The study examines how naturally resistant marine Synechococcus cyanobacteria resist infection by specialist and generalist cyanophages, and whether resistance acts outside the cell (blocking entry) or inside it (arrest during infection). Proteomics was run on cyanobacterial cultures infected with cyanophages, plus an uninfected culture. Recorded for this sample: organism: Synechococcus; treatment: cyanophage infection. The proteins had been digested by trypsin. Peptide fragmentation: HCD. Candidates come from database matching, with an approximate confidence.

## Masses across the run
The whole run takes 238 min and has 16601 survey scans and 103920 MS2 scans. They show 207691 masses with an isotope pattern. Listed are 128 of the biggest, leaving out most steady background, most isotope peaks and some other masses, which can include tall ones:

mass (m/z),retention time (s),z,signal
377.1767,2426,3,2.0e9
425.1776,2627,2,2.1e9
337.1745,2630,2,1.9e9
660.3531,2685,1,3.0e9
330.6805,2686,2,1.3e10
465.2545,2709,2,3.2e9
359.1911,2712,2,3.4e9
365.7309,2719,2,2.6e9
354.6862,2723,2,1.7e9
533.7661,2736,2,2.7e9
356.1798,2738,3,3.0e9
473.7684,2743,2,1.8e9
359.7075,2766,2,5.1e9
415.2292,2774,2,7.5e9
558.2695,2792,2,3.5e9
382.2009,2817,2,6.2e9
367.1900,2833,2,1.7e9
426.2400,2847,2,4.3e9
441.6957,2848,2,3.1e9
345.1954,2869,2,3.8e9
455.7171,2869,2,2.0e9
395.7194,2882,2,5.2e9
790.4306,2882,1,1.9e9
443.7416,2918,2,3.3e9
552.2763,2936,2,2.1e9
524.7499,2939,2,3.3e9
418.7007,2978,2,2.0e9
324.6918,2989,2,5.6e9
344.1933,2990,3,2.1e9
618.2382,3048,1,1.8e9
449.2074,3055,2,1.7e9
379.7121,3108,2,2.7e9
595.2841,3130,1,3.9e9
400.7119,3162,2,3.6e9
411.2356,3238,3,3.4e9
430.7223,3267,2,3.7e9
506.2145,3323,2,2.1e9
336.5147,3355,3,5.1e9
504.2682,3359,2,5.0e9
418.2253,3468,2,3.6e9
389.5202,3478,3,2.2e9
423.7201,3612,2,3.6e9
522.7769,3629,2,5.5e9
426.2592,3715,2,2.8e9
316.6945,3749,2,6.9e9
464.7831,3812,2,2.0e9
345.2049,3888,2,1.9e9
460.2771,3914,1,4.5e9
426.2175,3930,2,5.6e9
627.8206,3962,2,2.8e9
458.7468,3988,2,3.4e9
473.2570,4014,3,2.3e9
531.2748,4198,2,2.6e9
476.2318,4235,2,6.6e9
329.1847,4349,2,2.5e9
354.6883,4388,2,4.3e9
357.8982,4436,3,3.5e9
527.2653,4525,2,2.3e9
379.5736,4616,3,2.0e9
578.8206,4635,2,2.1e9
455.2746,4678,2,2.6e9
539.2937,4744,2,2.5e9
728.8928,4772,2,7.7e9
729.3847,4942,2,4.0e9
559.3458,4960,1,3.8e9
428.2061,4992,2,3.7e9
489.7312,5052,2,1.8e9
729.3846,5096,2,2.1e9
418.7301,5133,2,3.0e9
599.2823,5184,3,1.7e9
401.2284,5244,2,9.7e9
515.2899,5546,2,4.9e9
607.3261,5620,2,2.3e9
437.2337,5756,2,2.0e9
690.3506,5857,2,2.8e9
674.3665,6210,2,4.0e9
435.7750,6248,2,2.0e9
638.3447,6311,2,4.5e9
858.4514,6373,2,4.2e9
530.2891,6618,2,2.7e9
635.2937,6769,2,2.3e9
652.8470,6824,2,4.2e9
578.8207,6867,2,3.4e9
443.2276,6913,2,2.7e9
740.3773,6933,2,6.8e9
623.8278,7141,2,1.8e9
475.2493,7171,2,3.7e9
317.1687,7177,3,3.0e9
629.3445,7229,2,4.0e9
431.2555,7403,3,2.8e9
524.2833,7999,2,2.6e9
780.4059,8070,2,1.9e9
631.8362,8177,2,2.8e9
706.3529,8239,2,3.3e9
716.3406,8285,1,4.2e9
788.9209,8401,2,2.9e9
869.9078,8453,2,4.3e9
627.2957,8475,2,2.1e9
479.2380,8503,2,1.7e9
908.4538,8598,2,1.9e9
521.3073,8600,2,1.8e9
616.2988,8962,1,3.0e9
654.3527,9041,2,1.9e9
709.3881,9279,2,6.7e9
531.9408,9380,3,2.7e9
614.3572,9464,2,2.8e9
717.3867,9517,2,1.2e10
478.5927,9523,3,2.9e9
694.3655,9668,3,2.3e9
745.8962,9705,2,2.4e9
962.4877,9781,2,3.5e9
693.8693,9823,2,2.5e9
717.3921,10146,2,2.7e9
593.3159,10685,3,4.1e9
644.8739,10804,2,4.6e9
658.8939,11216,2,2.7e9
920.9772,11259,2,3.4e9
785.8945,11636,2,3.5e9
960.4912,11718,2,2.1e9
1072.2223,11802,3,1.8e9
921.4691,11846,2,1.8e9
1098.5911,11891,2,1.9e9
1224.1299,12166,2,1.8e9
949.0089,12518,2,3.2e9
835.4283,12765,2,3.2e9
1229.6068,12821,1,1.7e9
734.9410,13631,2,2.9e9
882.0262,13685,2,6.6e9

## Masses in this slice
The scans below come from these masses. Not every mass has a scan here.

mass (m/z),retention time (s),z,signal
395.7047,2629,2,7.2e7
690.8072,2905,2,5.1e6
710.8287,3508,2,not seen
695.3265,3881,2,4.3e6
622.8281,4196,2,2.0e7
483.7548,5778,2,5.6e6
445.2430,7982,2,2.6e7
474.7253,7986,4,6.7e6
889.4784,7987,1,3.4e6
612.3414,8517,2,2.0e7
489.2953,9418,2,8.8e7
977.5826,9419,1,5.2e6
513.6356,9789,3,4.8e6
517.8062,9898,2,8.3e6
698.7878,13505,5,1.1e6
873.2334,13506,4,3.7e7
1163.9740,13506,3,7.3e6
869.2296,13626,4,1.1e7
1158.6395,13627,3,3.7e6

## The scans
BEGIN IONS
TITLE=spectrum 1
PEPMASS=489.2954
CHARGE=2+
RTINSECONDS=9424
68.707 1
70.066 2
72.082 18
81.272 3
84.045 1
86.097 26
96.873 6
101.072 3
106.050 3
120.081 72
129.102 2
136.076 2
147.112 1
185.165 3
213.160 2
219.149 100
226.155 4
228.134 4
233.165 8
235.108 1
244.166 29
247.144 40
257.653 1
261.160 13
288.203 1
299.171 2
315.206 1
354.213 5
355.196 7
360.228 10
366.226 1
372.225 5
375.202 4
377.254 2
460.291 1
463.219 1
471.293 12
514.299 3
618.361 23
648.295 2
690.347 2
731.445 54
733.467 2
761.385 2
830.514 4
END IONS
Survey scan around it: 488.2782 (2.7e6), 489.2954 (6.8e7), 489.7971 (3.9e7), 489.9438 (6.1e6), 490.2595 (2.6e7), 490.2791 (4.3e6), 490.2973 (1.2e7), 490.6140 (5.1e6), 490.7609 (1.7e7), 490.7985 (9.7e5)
Assignment: FVLFVQPK
Assignment confidence: secure, 99%
Next best: none in contention
Fragment matches:
  70.066 imm. P
  72.082 imm. V
  84.045 imm. Q-NH3
  86.097 imm. L/I
  101.072 imm. Q
  120.081 imm. F
  129.102 y1-H2O
  147.112 y1
  185.165 int VL-CO
  213.160 int VL
  219.149 a2
  226.155 y2-H2O
  228.134 int VQ
  233.165 int LF-CO
  244.166 y2
  247.144 b2
  261.160 int LF
  354.213 y3-H2O
  355.196 y3-NH3
  360.228 b3
  366.226 y6++
  372.225 y3
  375.202 int FVQ
  471.293 y4
  618.361 y5
  731.445 y6
  830.514 y7

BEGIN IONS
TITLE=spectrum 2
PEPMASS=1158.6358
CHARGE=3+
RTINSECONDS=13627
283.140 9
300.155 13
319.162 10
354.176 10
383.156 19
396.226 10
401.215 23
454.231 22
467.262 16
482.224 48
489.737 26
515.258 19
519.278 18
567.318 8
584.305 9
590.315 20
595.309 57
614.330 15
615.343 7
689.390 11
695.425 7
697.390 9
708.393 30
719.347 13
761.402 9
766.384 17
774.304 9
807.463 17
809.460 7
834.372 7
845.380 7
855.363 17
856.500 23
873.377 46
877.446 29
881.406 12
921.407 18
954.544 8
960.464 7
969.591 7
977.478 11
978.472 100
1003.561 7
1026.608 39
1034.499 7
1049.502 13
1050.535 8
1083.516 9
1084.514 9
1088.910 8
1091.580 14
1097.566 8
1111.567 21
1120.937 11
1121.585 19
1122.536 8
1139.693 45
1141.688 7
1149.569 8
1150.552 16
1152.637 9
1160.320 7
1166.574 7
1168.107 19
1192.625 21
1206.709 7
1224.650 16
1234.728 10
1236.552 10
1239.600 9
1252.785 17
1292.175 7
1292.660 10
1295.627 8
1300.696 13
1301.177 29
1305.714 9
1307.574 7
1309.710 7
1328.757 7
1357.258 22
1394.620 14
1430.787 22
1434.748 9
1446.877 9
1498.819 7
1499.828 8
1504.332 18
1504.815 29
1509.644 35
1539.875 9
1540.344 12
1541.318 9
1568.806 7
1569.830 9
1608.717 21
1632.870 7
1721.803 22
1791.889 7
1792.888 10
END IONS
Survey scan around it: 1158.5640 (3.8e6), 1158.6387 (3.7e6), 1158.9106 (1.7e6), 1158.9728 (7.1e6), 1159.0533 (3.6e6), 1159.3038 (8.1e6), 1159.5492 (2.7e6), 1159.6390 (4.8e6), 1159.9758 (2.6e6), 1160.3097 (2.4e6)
Assignment: LPNAAFFGGMGHAALLGTTSLGHIIGIGAIQGLAAR
Assignment confidence: probable, 90%
Next best: none in contention
Fragment matches:
  283.140 int PNA
  354.176 int PNAA
  396.226 b4
  467.262 b5
  614.330 b6
  695.425 y14++
  761.402 b7
  856.500 y9
  969.591 y10
  1026.608 y11
  1111.567 b23++
  1120.937 y35+++
  1139.693 y12
  1152.637 parent-H2O+++
  1168.107 b24++
  1224.650 b25++
  1234.728 y26++
  1252.785 y13
  1300.696 b27-H2O++
  1301.177 b27-NH3++
  1309.710 b27++
  1328.757 y28++
  1357.258 y29++
  1430.787 y30++
  1446.877 y15
  1504.332 y31++
  1568.806 b16

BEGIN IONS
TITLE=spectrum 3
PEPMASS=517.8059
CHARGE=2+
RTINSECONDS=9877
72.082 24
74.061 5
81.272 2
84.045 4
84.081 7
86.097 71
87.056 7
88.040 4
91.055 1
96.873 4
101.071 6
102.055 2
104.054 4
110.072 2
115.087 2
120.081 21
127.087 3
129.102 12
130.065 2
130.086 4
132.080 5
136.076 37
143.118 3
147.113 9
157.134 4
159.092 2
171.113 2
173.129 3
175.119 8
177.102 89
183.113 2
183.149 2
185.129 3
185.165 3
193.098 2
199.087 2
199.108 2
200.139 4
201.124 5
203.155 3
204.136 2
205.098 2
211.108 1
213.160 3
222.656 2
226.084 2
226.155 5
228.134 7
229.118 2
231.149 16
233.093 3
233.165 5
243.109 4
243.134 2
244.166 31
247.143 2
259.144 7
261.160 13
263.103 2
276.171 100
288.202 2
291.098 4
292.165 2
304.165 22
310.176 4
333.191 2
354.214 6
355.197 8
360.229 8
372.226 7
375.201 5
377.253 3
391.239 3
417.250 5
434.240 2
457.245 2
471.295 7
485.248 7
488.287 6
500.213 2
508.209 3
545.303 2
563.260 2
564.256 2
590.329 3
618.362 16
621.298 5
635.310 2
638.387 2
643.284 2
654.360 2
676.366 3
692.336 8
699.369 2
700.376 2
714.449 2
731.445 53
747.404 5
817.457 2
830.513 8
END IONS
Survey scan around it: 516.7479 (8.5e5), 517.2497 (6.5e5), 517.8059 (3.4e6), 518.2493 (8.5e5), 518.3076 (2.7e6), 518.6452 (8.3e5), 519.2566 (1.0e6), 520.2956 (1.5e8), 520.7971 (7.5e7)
Against scan 1, the neutral mass is about 57.02 Da heavier. Recurring here: that scan's y1, y2, y3, y4, y5, y6 and y7. Moved by the same mass: scan 1's b2 to 304.165, b3 to 417.250.
Assignment: [Carbamidomethyl]-FVLFVQPK
Assignment confidence: probable, 85%
Next best: none in contention
Fragment matches:
  72.082 imm. V
  84.045 imm. Q-NH3
  84.081 imm. K-NH3
  86.097 imm. L/I
  101.071 imm. Q
  120.081 imm. F
  129.102 y1-H2O
  130.086 y1-NH3
  147.113 y1
  177.102 a1
  185.165 int VL-CO
  200.139 int VQ-CO
  205.098 b1
  213.160 int VL
  226.155 y2-H2O
  228.134 int VQ
  233.165 int LF-CO
  244.166 y2
  247.143 int FV
  261.160 int LF
  276.171 a2
  304.165 b2
  354.214 y3-H2O
  355.197 y3-NH3
  360.229 int VLF
  372.226 y3
  375.201 int FVQ
  417.250 b3
  471.295 y4
  488.287 int LFVQ
  618.362 y5
  731.445 y6
  830.513 y7

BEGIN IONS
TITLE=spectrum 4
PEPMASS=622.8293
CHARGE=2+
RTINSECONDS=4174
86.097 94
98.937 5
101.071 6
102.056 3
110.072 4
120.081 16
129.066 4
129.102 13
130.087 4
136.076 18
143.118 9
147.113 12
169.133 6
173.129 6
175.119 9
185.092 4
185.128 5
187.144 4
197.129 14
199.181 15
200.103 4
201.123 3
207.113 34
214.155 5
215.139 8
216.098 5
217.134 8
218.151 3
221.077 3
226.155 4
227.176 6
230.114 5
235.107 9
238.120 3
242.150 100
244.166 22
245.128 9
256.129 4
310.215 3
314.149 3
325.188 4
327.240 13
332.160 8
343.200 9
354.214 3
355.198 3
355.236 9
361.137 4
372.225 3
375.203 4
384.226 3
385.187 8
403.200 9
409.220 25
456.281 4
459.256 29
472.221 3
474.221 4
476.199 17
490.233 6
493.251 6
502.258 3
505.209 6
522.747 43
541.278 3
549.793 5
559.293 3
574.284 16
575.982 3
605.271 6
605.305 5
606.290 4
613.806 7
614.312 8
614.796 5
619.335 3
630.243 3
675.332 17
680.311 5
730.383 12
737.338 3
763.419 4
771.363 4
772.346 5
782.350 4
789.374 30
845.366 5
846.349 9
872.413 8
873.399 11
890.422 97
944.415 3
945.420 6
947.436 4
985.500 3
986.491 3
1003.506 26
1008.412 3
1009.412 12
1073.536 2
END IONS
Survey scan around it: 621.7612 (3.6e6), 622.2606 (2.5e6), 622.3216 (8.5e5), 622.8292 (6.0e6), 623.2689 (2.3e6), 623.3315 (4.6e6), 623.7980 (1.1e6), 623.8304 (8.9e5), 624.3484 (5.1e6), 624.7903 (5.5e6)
Assignment: ALGLTDGEIAER
Assignment confidence: favoured, 80%
Next best: none in contention
Fragment matches:
  86.097 imm. L/I
  102.056 imm. E
  175.119 y1
  185.128 b2
  187.144 int LT-CO
  197.129 int LT-H2O
  214.155 a3
  215.139 int LT
  242.150 b3
  327.240 a4
  355.236 b4
  375.203 y3
  456.281 b5
  493.251 y9-H2O++
  502.258 y9++
  614.312 parent-NH3++
  771.363 y7-H2O
  772.346 y7-NH3
  789.374 y7
  872.413 y8-H2O
  873.399 y8-NH3
  890.422 y8
  985.500 y9-H2O
  1003.506 y9

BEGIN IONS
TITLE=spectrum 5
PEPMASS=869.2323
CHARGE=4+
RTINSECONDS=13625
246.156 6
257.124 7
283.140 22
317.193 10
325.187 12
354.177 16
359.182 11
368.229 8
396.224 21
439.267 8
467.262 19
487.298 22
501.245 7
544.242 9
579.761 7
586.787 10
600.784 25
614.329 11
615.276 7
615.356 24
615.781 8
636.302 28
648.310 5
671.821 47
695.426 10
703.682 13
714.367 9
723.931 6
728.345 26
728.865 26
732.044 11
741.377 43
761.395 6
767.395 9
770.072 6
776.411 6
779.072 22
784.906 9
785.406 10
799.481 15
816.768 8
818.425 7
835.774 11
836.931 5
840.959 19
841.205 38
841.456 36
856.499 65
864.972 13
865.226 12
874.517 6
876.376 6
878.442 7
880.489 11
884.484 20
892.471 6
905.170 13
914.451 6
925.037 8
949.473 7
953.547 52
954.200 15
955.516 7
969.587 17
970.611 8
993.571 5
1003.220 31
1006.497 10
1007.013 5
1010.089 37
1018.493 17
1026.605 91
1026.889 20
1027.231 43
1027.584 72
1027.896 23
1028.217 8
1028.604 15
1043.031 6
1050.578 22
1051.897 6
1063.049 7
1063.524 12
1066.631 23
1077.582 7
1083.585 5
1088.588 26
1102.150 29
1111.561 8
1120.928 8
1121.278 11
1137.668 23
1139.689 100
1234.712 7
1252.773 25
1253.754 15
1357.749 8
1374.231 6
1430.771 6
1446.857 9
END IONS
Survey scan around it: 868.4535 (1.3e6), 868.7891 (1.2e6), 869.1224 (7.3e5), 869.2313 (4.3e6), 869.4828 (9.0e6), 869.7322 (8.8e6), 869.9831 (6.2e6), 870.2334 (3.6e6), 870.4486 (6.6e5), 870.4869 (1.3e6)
Same neutral mass as scan 2, at another charge and at about the same time. Recurring here: that scan's y11, y12, y13, y14++, y15, y26++, y30++ and y35+++.
Assignment: LPNAAFFGGMGHAALLGTTSLGHIIGIGAIQGLAAR
Assignment confidence: probable, 90%
Next best: none in contention
Fragment matches:
  246.156 y2
  257.124 int NAA
  283.140 int PNA
  317.193 y3
  325.187 b3
  354.177 int PNAA
  368.229 a4
  396.224 b4
  439.267 a5
  467.262 b5
  487.298 y5
  501.245 int PNAAF
  600.784 b12++
  614.329 b6
  615.356 y6
  636.302 b13++
  648.310 int PNAAFF
  671.821 b14++
  695.426 y14++
  723.931 y15++
  741.377 b23+++
  761.395 b7
  779.072 b24+++
  784.906 b16++
  785.406 b16++ isotope
  799.481 y8
  816.768 b25+++
  818.425 b8
  835.774 b26+++
  840.959 y35++++
  841.205 y35++++ isotope
  841.456 y35++++ 2nd isotope
  856.499 y9
  864.972 parent-NH3++++
  865.226 parent-NH3++++ isotope
  874.517 y18++
  892.471 b28+++
  905.170 y29+++
  925.037 y19++
  949.473 b20-NH3++
  953.547 y20++
  954.200 y30+++
  969.587 y10
  1003.220 y31+++
  1010.089 y21++
  1026.605 y11
  1026.889 y32+++
  1027.231 y32+++ isotope
  1043.031 b22++
  1050.578 y33+++
  1066.631 y22++
  1088.588 y34+++
  1102.150 y23++
  1111.561 b23++
  1120.928 y35+++
  1137.668 y24++
  1139.689 y12
  1234.712 y26++
  1252.773 y13
  1430.771 y30++
  1446.857 y15

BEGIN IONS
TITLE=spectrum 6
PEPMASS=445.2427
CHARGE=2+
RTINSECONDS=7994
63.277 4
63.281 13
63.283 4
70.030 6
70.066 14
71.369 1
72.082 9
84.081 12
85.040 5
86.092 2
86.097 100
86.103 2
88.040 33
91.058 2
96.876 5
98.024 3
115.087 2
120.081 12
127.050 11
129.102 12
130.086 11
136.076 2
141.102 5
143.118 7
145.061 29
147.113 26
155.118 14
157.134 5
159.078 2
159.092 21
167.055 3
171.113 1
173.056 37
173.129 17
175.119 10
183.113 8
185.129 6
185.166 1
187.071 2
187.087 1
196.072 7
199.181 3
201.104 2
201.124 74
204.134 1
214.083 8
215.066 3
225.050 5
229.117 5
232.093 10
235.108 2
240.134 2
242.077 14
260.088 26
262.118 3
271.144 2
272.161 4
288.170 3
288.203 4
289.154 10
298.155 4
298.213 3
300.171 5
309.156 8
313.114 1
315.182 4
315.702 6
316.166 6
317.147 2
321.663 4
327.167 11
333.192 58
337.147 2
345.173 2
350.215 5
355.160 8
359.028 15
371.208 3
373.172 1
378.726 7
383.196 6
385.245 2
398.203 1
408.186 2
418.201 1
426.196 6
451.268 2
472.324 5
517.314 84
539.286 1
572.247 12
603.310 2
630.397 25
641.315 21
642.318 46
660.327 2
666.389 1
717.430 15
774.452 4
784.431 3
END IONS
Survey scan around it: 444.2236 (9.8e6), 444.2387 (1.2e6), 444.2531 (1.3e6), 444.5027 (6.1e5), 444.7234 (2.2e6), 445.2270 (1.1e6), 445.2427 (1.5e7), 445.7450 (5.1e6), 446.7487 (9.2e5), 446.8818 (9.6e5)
Assignment: DGSIAIWK
Assignment confidence: secure, 99%
Next best: none in contention
Fragment matches:
  84.081 imm. K-NH3
  86.097 imm. L/I
  88.040 a1
  129.102 y1-H2O
  130.086 y1-NH3
  145.061 a2
  147.113 y1
  157.134 int IA-CO
  159.092 imm. W
  173.056 b2
  173.129 int SI-CO
  183.113 int SI-H2O
  185.129 int IA
  201.124 int SI
  232.093 a3
  242.077 b3-H2O
  260.088 b3
  272.161 int SIA
  298.213 int IAI
  300.171 int IW
  315.182 y2-H2O
  315.702 y5++
  316.166 y2-NH3
  333.192 y2
  350.215 y6-H2O++
  355.160 b4-H2O
  371.208 int AIW
  373.172 b4
  378.726 y7-H2O++
  385.245 int SIAI
  426.196 b5-H2O
  517.314 y4
  539.286 b6-H2O
  630.397 y5
  717.430 y6
  774.452 y7

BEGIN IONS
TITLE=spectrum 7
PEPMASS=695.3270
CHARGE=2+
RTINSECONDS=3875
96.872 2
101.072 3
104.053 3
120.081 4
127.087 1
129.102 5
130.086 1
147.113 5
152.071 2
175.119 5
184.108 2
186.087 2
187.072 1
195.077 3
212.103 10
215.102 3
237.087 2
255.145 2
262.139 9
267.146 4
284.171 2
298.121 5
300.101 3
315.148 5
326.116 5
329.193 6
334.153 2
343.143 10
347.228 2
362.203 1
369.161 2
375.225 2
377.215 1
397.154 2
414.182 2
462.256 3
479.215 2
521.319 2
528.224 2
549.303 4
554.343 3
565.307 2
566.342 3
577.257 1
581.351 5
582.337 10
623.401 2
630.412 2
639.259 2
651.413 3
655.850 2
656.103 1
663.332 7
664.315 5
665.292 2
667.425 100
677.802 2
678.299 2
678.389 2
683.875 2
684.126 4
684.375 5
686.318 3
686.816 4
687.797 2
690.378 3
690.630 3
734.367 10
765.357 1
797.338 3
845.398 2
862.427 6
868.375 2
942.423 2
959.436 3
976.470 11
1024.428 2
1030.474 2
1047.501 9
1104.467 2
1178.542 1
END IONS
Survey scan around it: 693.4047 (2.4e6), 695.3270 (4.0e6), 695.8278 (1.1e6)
Assignment: [Delta:H(2)C(2)]-QGMANQANSSIDK
Assignment confidence: probable, 85%
Next best: none in contention
Fragment matches:
  101.072 imm. Q
  104.053 imm. M
  127.087 a1
  129.102 y1-H2O
  130.086 y1-NH3
  147.113 y1
  184.108 a2
  195.077 b2-NH3
  212.103 b2
  262.139 y2
  315.148 a3
  326.116 b3-NH3
  343.143 b3
  375.225 y3
  397.154 b4-NH3
  414.182 b4
  462.256 y4
  528.224 b5
  639.259 b6-NH3
  663.332 y6
  686.318 parent-H2O++
  686.816 parent-NH3++
  734.367 y7
  845.398 y8-NH3
  862.427 y8
  959.436 y9-NH3
  976.470 y9
  1030.474 y10-NH3
  1047.501 y10
  1178.542 y11

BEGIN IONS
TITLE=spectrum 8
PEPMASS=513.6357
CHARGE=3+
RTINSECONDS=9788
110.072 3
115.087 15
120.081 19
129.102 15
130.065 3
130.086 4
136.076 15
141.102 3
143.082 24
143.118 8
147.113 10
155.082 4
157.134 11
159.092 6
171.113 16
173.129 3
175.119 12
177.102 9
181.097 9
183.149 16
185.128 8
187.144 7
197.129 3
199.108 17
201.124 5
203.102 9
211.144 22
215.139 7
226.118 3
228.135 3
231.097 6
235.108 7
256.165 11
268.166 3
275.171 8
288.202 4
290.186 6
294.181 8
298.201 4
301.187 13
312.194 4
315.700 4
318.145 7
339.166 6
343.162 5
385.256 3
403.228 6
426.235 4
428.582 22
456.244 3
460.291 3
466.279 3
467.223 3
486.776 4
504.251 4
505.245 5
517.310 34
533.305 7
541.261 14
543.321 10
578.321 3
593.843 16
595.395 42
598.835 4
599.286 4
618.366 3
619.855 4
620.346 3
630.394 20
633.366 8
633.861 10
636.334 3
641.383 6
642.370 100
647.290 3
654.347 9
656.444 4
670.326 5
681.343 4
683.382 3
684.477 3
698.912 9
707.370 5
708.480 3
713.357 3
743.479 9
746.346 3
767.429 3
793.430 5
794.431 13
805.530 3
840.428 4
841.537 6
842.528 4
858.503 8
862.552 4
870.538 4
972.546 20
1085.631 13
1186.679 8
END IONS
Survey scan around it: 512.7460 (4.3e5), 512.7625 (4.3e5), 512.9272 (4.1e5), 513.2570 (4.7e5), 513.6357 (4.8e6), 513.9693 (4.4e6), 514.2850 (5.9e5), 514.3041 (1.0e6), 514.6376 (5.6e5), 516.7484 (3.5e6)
Assignment: AALPTINDLIGK[Carbamidomethyl]GAK
Assignment confidence: favoured, 75%
Next best: none in contention
Fragment matches:
  115.087 a2
  129.102 y1-H2O
  130.086 y1-NH3
  143.082 b2
  147.113 y1
  201.124 y2-NH3
  256.165 b3
  275.171 y3
  294.181 int LPT-H2O
  312.194 int LPT
  315.700 y6++
  343.162 int IND
  426.235 int PTIN
  428.582 y12+++
  456.244 int INDL
  460.291 y4
  466.279 y13+++
  486.776 y9++
  517.310 y5
  541.261 int PTIND
  543.321 y10++
  593.843 y11++
  630.394 y6
  633.366 y12-H2O++
  633.861 y12-NH3++
  642.370 y12++
  654.347 int PTINDL
  698.912 y13++
  743.479 y7
  858.503 y8
  972.546 y9
  1085.631 y10
  1186.679 y11

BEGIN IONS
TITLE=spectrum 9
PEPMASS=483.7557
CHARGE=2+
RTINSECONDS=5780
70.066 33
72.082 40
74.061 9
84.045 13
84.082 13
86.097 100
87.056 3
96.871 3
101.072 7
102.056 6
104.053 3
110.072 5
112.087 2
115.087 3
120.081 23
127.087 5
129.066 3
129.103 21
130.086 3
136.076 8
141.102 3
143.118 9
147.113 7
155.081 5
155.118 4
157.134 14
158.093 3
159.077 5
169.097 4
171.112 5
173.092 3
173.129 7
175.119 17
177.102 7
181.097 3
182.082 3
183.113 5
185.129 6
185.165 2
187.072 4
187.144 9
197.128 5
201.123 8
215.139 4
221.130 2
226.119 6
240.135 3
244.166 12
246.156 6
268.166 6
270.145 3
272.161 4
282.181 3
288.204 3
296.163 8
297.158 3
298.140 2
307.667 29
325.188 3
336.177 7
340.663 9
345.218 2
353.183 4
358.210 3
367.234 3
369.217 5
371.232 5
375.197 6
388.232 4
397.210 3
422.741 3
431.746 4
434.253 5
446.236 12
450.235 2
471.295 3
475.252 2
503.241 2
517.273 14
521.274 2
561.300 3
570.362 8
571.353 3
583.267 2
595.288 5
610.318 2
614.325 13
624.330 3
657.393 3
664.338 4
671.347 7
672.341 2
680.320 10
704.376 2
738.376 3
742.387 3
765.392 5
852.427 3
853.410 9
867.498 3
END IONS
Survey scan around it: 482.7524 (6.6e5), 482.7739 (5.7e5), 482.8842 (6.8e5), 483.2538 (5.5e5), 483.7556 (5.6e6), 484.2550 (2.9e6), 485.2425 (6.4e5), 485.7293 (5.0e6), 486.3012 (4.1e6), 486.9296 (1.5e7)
Assignment: [Gln->pyro-Glu]-QLAGPAAEAR
Assignment confidence: secure, 99%
Next best: none in contention
Fragment matches:
  70.066 imm. P
  84.045 a1
  86.097 imm. L/I
  101.072 imm. Q
  102.056 imm. E
  112.087 imm. R-NH3
  158.093 y1-NH3
  175.119 y1
  197.128 a2
  226.119 int AGP
  240.135 int PAA
  246.156 y2
  268.166 a3
  296.163 b3
  297.158 int AGPA
  307.667 y6++
  325.188 a4
  336.177 y7++
  353.183 b4
  375.197 y3
  446.236 y4
  450.235 b5
  517.273 y5
  521.274 b6
  614.325 y6
  671.347 y7
  742.387 y8

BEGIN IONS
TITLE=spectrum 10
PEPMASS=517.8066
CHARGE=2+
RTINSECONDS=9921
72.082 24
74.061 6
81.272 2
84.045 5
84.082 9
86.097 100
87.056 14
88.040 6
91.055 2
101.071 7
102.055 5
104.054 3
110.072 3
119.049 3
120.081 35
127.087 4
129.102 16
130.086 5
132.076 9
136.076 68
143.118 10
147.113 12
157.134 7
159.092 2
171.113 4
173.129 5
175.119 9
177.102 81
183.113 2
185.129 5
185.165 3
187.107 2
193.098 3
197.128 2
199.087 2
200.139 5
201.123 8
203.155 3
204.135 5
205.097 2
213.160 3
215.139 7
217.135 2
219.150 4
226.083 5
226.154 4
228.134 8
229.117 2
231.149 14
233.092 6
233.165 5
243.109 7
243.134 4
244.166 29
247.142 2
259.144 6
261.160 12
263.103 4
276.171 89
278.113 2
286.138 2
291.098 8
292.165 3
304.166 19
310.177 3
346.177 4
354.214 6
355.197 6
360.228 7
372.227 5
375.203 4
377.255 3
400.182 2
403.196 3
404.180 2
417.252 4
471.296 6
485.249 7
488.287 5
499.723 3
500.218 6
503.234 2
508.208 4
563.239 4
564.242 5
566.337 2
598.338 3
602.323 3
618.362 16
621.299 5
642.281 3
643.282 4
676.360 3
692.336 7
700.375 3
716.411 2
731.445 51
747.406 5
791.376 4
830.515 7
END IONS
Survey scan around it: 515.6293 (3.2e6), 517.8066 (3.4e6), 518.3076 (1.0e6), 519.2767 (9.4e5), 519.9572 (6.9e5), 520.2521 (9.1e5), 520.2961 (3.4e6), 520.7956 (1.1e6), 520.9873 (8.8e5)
The same precursor as scan 3. The peaks in common include that scan's b3, y1, y2, y3, y4, y5, y6 and y7.
Assignment: [Carbamidomethyl]-FVLFVQPK
Assignment confidence: probable, 85%
Next best: none in contention
Fragment matches:
  72.082 imm. V
  84.045 imm. Q-NH3
  84.082 imm. K-NH3
  86.097 imm. L/I
  101.071 imm. Q
  120.081 imm. F
  129.102 y1-H2O
  130.086 y1-NH3
  147.113 y1
  177.102 a1
  185.165 int VL-CO
  200.139 int VQ-CO
  205.097 b1
  213.160 int VL
  219.150 int FV-CO
  226.154 y2-H2O
  228.134 int VQ
  233.165 int LF-CO
  244.166 y2
  247.142 int FV
  261.160 int LF
  276.171 a2
  304.166 b2
  354.214 y3-H2O
  355.197 y3-NH3
  360.228 int VLF
  372.227 y3
  375.203 int FVQ
  417.252 b3
  471.296 y4
  488.287 int LFVQ
  618.362 y5
  731.445 y6
  830.515 y7

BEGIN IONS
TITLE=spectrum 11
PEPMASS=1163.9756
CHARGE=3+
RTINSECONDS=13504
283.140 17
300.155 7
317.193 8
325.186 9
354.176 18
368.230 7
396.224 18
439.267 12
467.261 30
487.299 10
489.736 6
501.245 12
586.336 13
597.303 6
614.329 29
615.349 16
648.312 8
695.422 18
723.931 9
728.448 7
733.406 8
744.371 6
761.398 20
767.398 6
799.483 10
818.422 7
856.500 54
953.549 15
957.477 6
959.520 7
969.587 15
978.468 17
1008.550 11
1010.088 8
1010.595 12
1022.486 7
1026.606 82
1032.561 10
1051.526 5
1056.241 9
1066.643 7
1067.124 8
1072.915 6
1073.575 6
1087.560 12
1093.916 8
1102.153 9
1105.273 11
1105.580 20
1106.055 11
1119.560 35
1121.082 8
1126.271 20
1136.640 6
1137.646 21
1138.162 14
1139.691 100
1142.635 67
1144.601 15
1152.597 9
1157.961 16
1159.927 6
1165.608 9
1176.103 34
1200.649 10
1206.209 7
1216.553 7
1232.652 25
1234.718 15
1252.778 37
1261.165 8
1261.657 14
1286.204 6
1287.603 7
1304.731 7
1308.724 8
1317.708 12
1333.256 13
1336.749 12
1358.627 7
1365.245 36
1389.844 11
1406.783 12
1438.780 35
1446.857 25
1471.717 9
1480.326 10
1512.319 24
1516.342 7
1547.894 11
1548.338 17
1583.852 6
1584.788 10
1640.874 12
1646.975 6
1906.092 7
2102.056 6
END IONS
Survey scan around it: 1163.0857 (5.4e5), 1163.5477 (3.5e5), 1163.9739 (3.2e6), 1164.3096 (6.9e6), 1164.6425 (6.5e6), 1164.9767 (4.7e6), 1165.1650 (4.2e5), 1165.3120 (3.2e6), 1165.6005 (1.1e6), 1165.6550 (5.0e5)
Against scan 5, the neutral mass is about 16.00 Da heavier. Recurring here: that scan's y14++, y15, y15++, y20++, y21++, y22++, y23++ and y26++. Shifted by that mass, divided by the ion's charge: scan 5's b23++ to 1119.560, y30++ to 1438.780, y34+++ to 1093.916, y35+++ to 1126.271.
Assignment: LPNAAFFGGM[Oxidation]GHAALLGTTSLGHIIGIGAIQGLAAR
Assignment confidence: probable, 90%
Next best: none in contention
Fragment matches:
  283.140 int PNA
  317.193 y3
  325.186 b3
  354.176 int PNAA
  368.230 a4
  396.224 b4
  439.267 a5
  467.261 b5
  487.299 y5
  501.245 int PNAAF
  586.336 a6
  597.303 b6-NH3
  614.329 b6
  615.349 y6
  648.312 int PNAAFF
  695.422 y14++
  723.931 y15++
  728.448 y7
  733.406 a7
  744.371 b7-NH3
  761.398 b7
  799.483 y8
  818.422 b8
  856.500 y9
  953.549 y20++
  957.477 b20-NH3++
  969.587 y10
  1010.088 y21++
  1010.595 y21++ isotope
  1022.486 b10
  1026.606 y11
  1066.643 y22++
  1093.916 y34+++
  1102.153 y23++
  1119.560 b23++
  1126.271 y35+++
  1139.691 y12
  1142.635 parent-CH4SO+++
  1157.961 parent-H2O+++
  1176.103 b24++
  1206.209 y25++
  1216.553 b12
  1232.652 b25++
  1234.718 y26++
  1252.778 y13
  1261.165 b26++
  1261.657 b26++ isotope
  1287.603 b13
  1304.731 y28-CH4SO++
  1317.708 b27++
  1333.256 y29-CH4SO++
  1336.749 y28++
  1358.627 b14
  1365.245 y29++
  1389.844 y14
  1406.783 y30-CH4SO++
  1438.780 y30++
  1446.857 y15
  1471.717 b15
  1480.326 y31-CH4SO++
  1512.319 y31++
  1584.788 b16
  1646.975 y17
  1906.092 y20

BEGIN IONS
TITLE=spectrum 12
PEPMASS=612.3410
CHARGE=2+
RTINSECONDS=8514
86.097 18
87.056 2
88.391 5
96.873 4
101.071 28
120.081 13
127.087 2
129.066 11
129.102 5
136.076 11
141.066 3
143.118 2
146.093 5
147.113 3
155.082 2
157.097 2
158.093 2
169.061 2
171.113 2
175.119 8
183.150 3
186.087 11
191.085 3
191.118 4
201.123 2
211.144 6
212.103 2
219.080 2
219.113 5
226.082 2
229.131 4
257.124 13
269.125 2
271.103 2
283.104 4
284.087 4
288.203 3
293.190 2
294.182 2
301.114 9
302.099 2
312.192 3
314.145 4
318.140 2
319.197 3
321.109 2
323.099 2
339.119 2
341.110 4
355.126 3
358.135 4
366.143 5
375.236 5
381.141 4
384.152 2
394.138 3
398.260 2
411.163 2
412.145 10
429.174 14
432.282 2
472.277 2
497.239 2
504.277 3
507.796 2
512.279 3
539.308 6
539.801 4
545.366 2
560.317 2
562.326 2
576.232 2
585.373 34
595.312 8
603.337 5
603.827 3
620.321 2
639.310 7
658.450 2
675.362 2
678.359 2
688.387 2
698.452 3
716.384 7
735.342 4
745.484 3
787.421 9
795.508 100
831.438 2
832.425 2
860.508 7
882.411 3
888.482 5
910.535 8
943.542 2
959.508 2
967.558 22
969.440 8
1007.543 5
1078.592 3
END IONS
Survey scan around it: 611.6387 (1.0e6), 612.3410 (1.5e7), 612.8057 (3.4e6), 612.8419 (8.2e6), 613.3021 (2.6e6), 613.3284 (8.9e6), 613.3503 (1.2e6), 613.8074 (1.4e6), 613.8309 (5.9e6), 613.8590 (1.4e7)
Assignment: AGQGDPLPLSLR
Assignment confidence: secure, 99%
Next best: none in contention
Fragment matches:
  86.097 imm. L/I
  101.071 a2
  129.066 b2
  158.093 y1-NH3
  175.119 y1
  183.150 int PL-CO
  186.087 int GQ
  201.123 int LS
  211.144 int PL
  229.131 a3
  257.124 b3
  288.203 y2
  301.114 int QGD
  314.145 b4
  358.135 int GQGD
  375.236 y3
  398.260 y7++
  411.163 b5-H2O
  412.145 b5-NH3
  429.174 b5
  539.308 y10-H2O++
  539.801 y10-NH3++
  585.373 y5
  603.337 parent-H2O++
  603.827 parent-NH3++
  639.310 b7
  698.452 y6
  795.508 y7
  831.438 b9-H2O
  832.425 b9-NH3
  910.535 y8
  967.558 y9
  1078.592 y10-NH3

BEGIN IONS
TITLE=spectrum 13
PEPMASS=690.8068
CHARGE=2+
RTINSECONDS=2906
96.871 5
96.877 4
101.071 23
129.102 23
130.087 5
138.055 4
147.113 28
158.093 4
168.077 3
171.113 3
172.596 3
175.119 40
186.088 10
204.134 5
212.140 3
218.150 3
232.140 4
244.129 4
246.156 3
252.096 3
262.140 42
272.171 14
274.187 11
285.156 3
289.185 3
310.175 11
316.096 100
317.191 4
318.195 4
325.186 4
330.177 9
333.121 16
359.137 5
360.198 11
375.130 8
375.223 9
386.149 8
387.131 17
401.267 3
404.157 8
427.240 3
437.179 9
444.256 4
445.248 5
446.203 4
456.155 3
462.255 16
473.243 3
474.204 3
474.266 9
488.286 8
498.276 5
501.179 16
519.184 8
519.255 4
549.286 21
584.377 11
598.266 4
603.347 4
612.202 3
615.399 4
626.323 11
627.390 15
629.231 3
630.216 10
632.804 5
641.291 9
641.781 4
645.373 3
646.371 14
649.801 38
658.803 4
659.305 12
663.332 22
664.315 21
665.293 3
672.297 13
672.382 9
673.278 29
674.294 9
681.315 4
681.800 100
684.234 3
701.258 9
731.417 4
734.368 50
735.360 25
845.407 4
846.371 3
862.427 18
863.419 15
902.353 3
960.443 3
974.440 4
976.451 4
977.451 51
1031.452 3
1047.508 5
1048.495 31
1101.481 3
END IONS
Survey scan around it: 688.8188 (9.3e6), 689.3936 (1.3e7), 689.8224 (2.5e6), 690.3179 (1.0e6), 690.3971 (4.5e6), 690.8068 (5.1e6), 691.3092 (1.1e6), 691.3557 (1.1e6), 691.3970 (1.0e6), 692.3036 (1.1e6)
Compared with scan 7, this peptide measures about 9.04 Da lighter. The peaks in common include scan 7's y1, y2, y3, y4, y6, y7 and y8. Shifted by that mass: scan 7's b5 to 519.184.
Assignment: QGM[Oxidation]AN[Deamidated]QANSSIDK
Assignment confidence: probable, 95%
Next best: none in contention
Fragment matches:
  101.071 a1
  129.102 y1-H2O
  130.087 y1-NH3
  147.113 y1
  158.093 a2
  168.077 b2-H2O
  186.088 b2
  244.129 y2-H2O
  262.140 y2
  316.096 b3-NH3
  333.121 b3
  375.223 y3
  386.149 b4-H2O
  387.131 b4-NH3
  404.157 b4
  462.255 y4
  501.179 b5-H2O
  519.184 b5
  549.286 y5
  598.266 y11++
  629.231 b6-H2O
  630.216 b6-NH3
  658.803 parent-CH4SO++
  663.332 y6
  681.800 parent-H2O++
  701.258 b7-NH3
  734.368 y7
  845.407 y8-NH3
  862.427 y8
  977.451 y9
  1048.495 y10

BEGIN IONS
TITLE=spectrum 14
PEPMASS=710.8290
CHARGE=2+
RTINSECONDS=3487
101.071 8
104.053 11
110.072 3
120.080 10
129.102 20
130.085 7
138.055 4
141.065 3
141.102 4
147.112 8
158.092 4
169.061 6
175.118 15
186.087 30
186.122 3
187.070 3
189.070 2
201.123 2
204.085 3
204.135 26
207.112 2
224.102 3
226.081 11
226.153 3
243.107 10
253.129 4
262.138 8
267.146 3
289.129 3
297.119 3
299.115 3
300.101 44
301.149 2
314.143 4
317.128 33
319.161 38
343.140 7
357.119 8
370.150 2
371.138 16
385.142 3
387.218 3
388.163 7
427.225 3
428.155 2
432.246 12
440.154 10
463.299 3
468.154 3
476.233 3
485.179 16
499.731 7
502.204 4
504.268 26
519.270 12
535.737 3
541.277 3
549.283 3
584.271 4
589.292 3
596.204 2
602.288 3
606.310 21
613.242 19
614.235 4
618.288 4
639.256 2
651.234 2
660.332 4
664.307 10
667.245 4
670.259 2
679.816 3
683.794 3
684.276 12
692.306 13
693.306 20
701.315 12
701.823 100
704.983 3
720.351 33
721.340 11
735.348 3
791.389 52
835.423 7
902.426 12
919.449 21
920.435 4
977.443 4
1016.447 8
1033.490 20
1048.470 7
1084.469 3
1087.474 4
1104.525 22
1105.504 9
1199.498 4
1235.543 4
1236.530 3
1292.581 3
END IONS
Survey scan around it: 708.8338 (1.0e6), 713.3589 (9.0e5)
Against scan 13, this peptide measures about 40.04 Da heavier. The peaks in common include scan 13's b2 and y1. Moved by the same mass, divided by the ion's charge: scan 13's y11++ to 618.288.
Assignment: QGMANQANSSID[Carbamidomethyl]K
Assignment confidence: favoured, 70%
Next best: none in contention
Fragment matches:
  101.071 a1
  104.053 imm. M
  129.102 y1-H2O
  130.085 y1-NH3
  147.112 y1
  158.092 a2
  169.061 b2-NH3
  186.087 b2
  189.070 int GM
  201.123 int SI
  243.107 int NQ
  299.115 b3-H2O
  300.101 b3-NH3
  301.149 y2-H2O
  314.143 int ANQ
  317.128 b3
  319.161 y2
  370.150 b4-H2O
  371.138 b4-NH3
  388.163 b4
  432.246 y3
  485.179 b5-NH3
  502.204 b5
  606.310 y5
  613.242 b6-NH3
  618.288 y11++
  684.276 b7-NH3
  701.823 parent-H2O++
  720.351 y6
  791.389 y7
  902.426 y8-NH3
  919.449 y8
  1033.490 y9
  1104.525 y10
  1292.581 y12

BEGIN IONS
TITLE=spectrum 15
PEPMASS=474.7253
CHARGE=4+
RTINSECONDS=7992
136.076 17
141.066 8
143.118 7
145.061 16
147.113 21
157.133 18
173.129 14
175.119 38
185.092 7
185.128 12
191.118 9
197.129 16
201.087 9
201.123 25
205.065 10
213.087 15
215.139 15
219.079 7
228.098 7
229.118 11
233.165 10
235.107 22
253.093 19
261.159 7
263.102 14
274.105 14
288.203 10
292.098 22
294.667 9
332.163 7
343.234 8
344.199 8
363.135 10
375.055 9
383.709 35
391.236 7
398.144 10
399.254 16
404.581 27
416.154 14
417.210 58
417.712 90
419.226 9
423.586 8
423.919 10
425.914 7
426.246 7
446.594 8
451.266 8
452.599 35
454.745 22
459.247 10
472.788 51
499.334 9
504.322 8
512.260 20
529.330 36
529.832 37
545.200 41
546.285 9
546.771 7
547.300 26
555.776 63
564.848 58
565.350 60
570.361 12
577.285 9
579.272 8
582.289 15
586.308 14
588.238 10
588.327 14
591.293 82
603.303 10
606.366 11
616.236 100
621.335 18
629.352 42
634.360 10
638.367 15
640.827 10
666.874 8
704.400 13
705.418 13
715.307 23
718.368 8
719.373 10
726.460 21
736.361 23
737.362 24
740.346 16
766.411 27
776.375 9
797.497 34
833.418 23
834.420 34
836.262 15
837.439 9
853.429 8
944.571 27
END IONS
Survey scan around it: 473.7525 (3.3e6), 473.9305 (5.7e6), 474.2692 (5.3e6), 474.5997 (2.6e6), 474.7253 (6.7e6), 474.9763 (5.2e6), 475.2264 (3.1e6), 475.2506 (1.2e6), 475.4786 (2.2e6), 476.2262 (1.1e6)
Assignment: HDYEAVASDAAHGLFHR
Assignment confidence: secure, 99%
Next best: none in contention
Fragment matches:
  136.076 imm. Y
  175.119 y1
  253.093 b2
  274.105 int ASD
  383.709 y6++
  398.144 b3-H2O
  416.154 b3
  419.226 y7++
  454.745 y8++
  459.247 y3
  512.260 y9++
  545.200 b4
  546.771 y10-H2O++
  555.776 y10++
  582.289 y11-H2O++
  588.238 a5
  591.293 y11++
  616.236 b5
  629.352 y5
  640.827 y12++
  715.307 b6
  766.411 y6
  837.439 y7
Probable co-eluting peptide: SGM[Oxidation]ALFANLRPVK [z=3] - b2 145.061, y1 147.113, b3 292.098, y3 343.234, b4 363.135, y4 499.334, y6 726.460, y7 797.497, y8 944.571

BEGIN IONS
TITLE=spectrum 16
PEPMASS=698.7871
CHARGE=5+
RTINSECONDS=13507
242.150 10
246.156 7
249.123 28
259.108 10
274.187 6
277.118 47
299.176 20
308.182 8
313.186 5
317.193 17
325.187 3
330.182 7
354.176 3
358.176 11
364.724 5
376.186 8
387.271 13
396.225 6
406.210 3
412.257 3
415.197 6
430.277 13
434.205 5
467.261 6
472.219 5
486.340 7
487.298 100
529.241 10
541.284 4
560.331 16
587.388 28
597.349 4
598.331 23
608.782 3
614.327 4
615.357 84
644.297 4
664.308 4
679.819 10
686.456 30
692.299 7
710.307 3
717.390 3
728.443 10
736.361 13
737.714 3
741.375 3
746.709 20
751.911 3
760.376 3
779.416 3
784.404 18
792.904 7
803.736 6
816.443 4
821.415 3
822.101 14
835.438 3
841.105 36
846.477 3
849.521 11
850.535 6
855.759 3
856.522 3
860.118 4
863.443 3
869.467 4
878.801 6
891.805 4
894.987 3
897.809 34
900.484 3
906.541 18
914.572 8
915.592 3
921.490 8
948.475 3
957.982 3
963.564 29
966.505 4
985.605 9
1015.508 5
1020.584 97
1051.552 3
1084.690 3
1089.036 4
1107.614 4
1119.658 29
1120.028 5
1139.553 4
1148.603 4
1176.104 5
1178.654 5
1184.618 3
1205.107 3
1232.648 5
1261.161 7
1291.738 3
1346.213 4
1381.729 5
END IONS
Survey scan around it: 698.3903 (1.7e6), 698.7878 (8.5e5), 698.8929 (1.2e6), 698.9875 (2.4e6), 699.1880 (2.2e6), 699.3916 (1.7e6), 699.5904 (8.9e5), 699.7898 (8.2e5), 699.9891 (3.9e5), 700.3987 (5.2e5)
Same neutral mass as scan 11, in a different charge state and at about the same time. The peaks in common include scan 11's b6, b24++, b25++, b26++, y3, y5, y6 and y7.
Assignment: LPNAAFFGGM[Oxidation]GHAALLGTTSLGHIIGIGAIQGLAAR
Assignment confidence: probable, 90%
Next best: none in contention
Fragment matches:
  242.150 int IQ
  246.156 y2
  308.182 y6++
  313.186 int AIQ
  317.193 y3
  325.187 b3
  354.176 int PNAA
  364.724 y7++
  396.225 b4
  412.257 int IQGL
  430.277 y4
  467.261 b5
  487.298 y5
  598.331 y6-NH3
  608.782 b12++
  614.327 b6
  615.357 y6
  644.297 b13++
  679.819 b14++
  728.443 y7
  736.361 b15++
  746.709 b23+++
  784.404 b24+++
  792.904 b16++
  821.415 b17++
  822.101 b25+++
  841.105 b26+++
  878.801 b27+++
  897.809 b28+++
  921.490 b29+++
  1176.104 b24++
  1232.648 b25++
  1261.161 b26++
  1346.213 b28++
  1381.729 b29++
Probable co-eluting peptide: EFVGGGYVTVLVR [z=2] - y2 274.187, b2 277.118, b3 376.186, y3 387.271, y4 486.340, y5 587.388, y6 686.456, y7 849.521, y8 906.541, y9 963.564, y10 1020.584, y11 1119.658

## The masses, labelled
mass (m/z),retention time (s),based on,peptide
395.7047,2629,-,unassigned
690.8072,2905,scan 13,QGM[Oxidation]AN[Deamidated]QANSSIDK
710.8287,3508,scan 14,QGMANQANSSID[Carbamidomethyl]K (uncertain)
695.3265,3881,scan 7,[Delta:H(2)C(2)]-QGMANQANSSIDK
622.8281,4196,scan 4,ALGLTDGEIAER (uncertain)
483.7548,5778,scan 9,[Gln->pyro-Glu]-QLAGPAAEAR
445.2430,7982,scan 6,DGSIAIWK
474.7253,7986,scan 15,HDYEAVASDAAHGLFHR
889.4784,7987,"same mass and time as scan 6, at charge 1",DGSIAIWK
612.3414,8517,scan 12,AGQGDPLPLSLR
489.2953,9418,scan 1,FVLFVQPK
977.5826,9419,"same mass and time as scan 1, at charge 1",FVLFVQPK
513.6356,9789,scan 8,AALPTINDLIGK[Carbamidomethyl]GAK (uncertain)
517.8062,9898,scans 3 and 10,[Carbamidomethyl]-FVLFVQPK
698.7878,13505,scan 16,LPNAAFFGGM[Oxidation]GHAALLGTTSLGHIIGIGAIQGLAAR
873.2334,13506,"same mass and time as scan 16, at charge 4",LPNAAFFGGM[Oxidation]GHAALLGTTSLGHIIGIGAIQGLAAR
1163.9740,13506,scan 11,LPNAAFFGGM[Oxidation]GHAALLGTTSLGHIIGIGAIQGLAAR
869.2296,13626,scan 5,LPNAAFFGGMGHAALLGTTSLGHIIGIGAIQGLAAR
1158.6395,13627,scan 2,LPNAAFFGGMGHAALLGTTSLGHIIGIGAIQGLAAR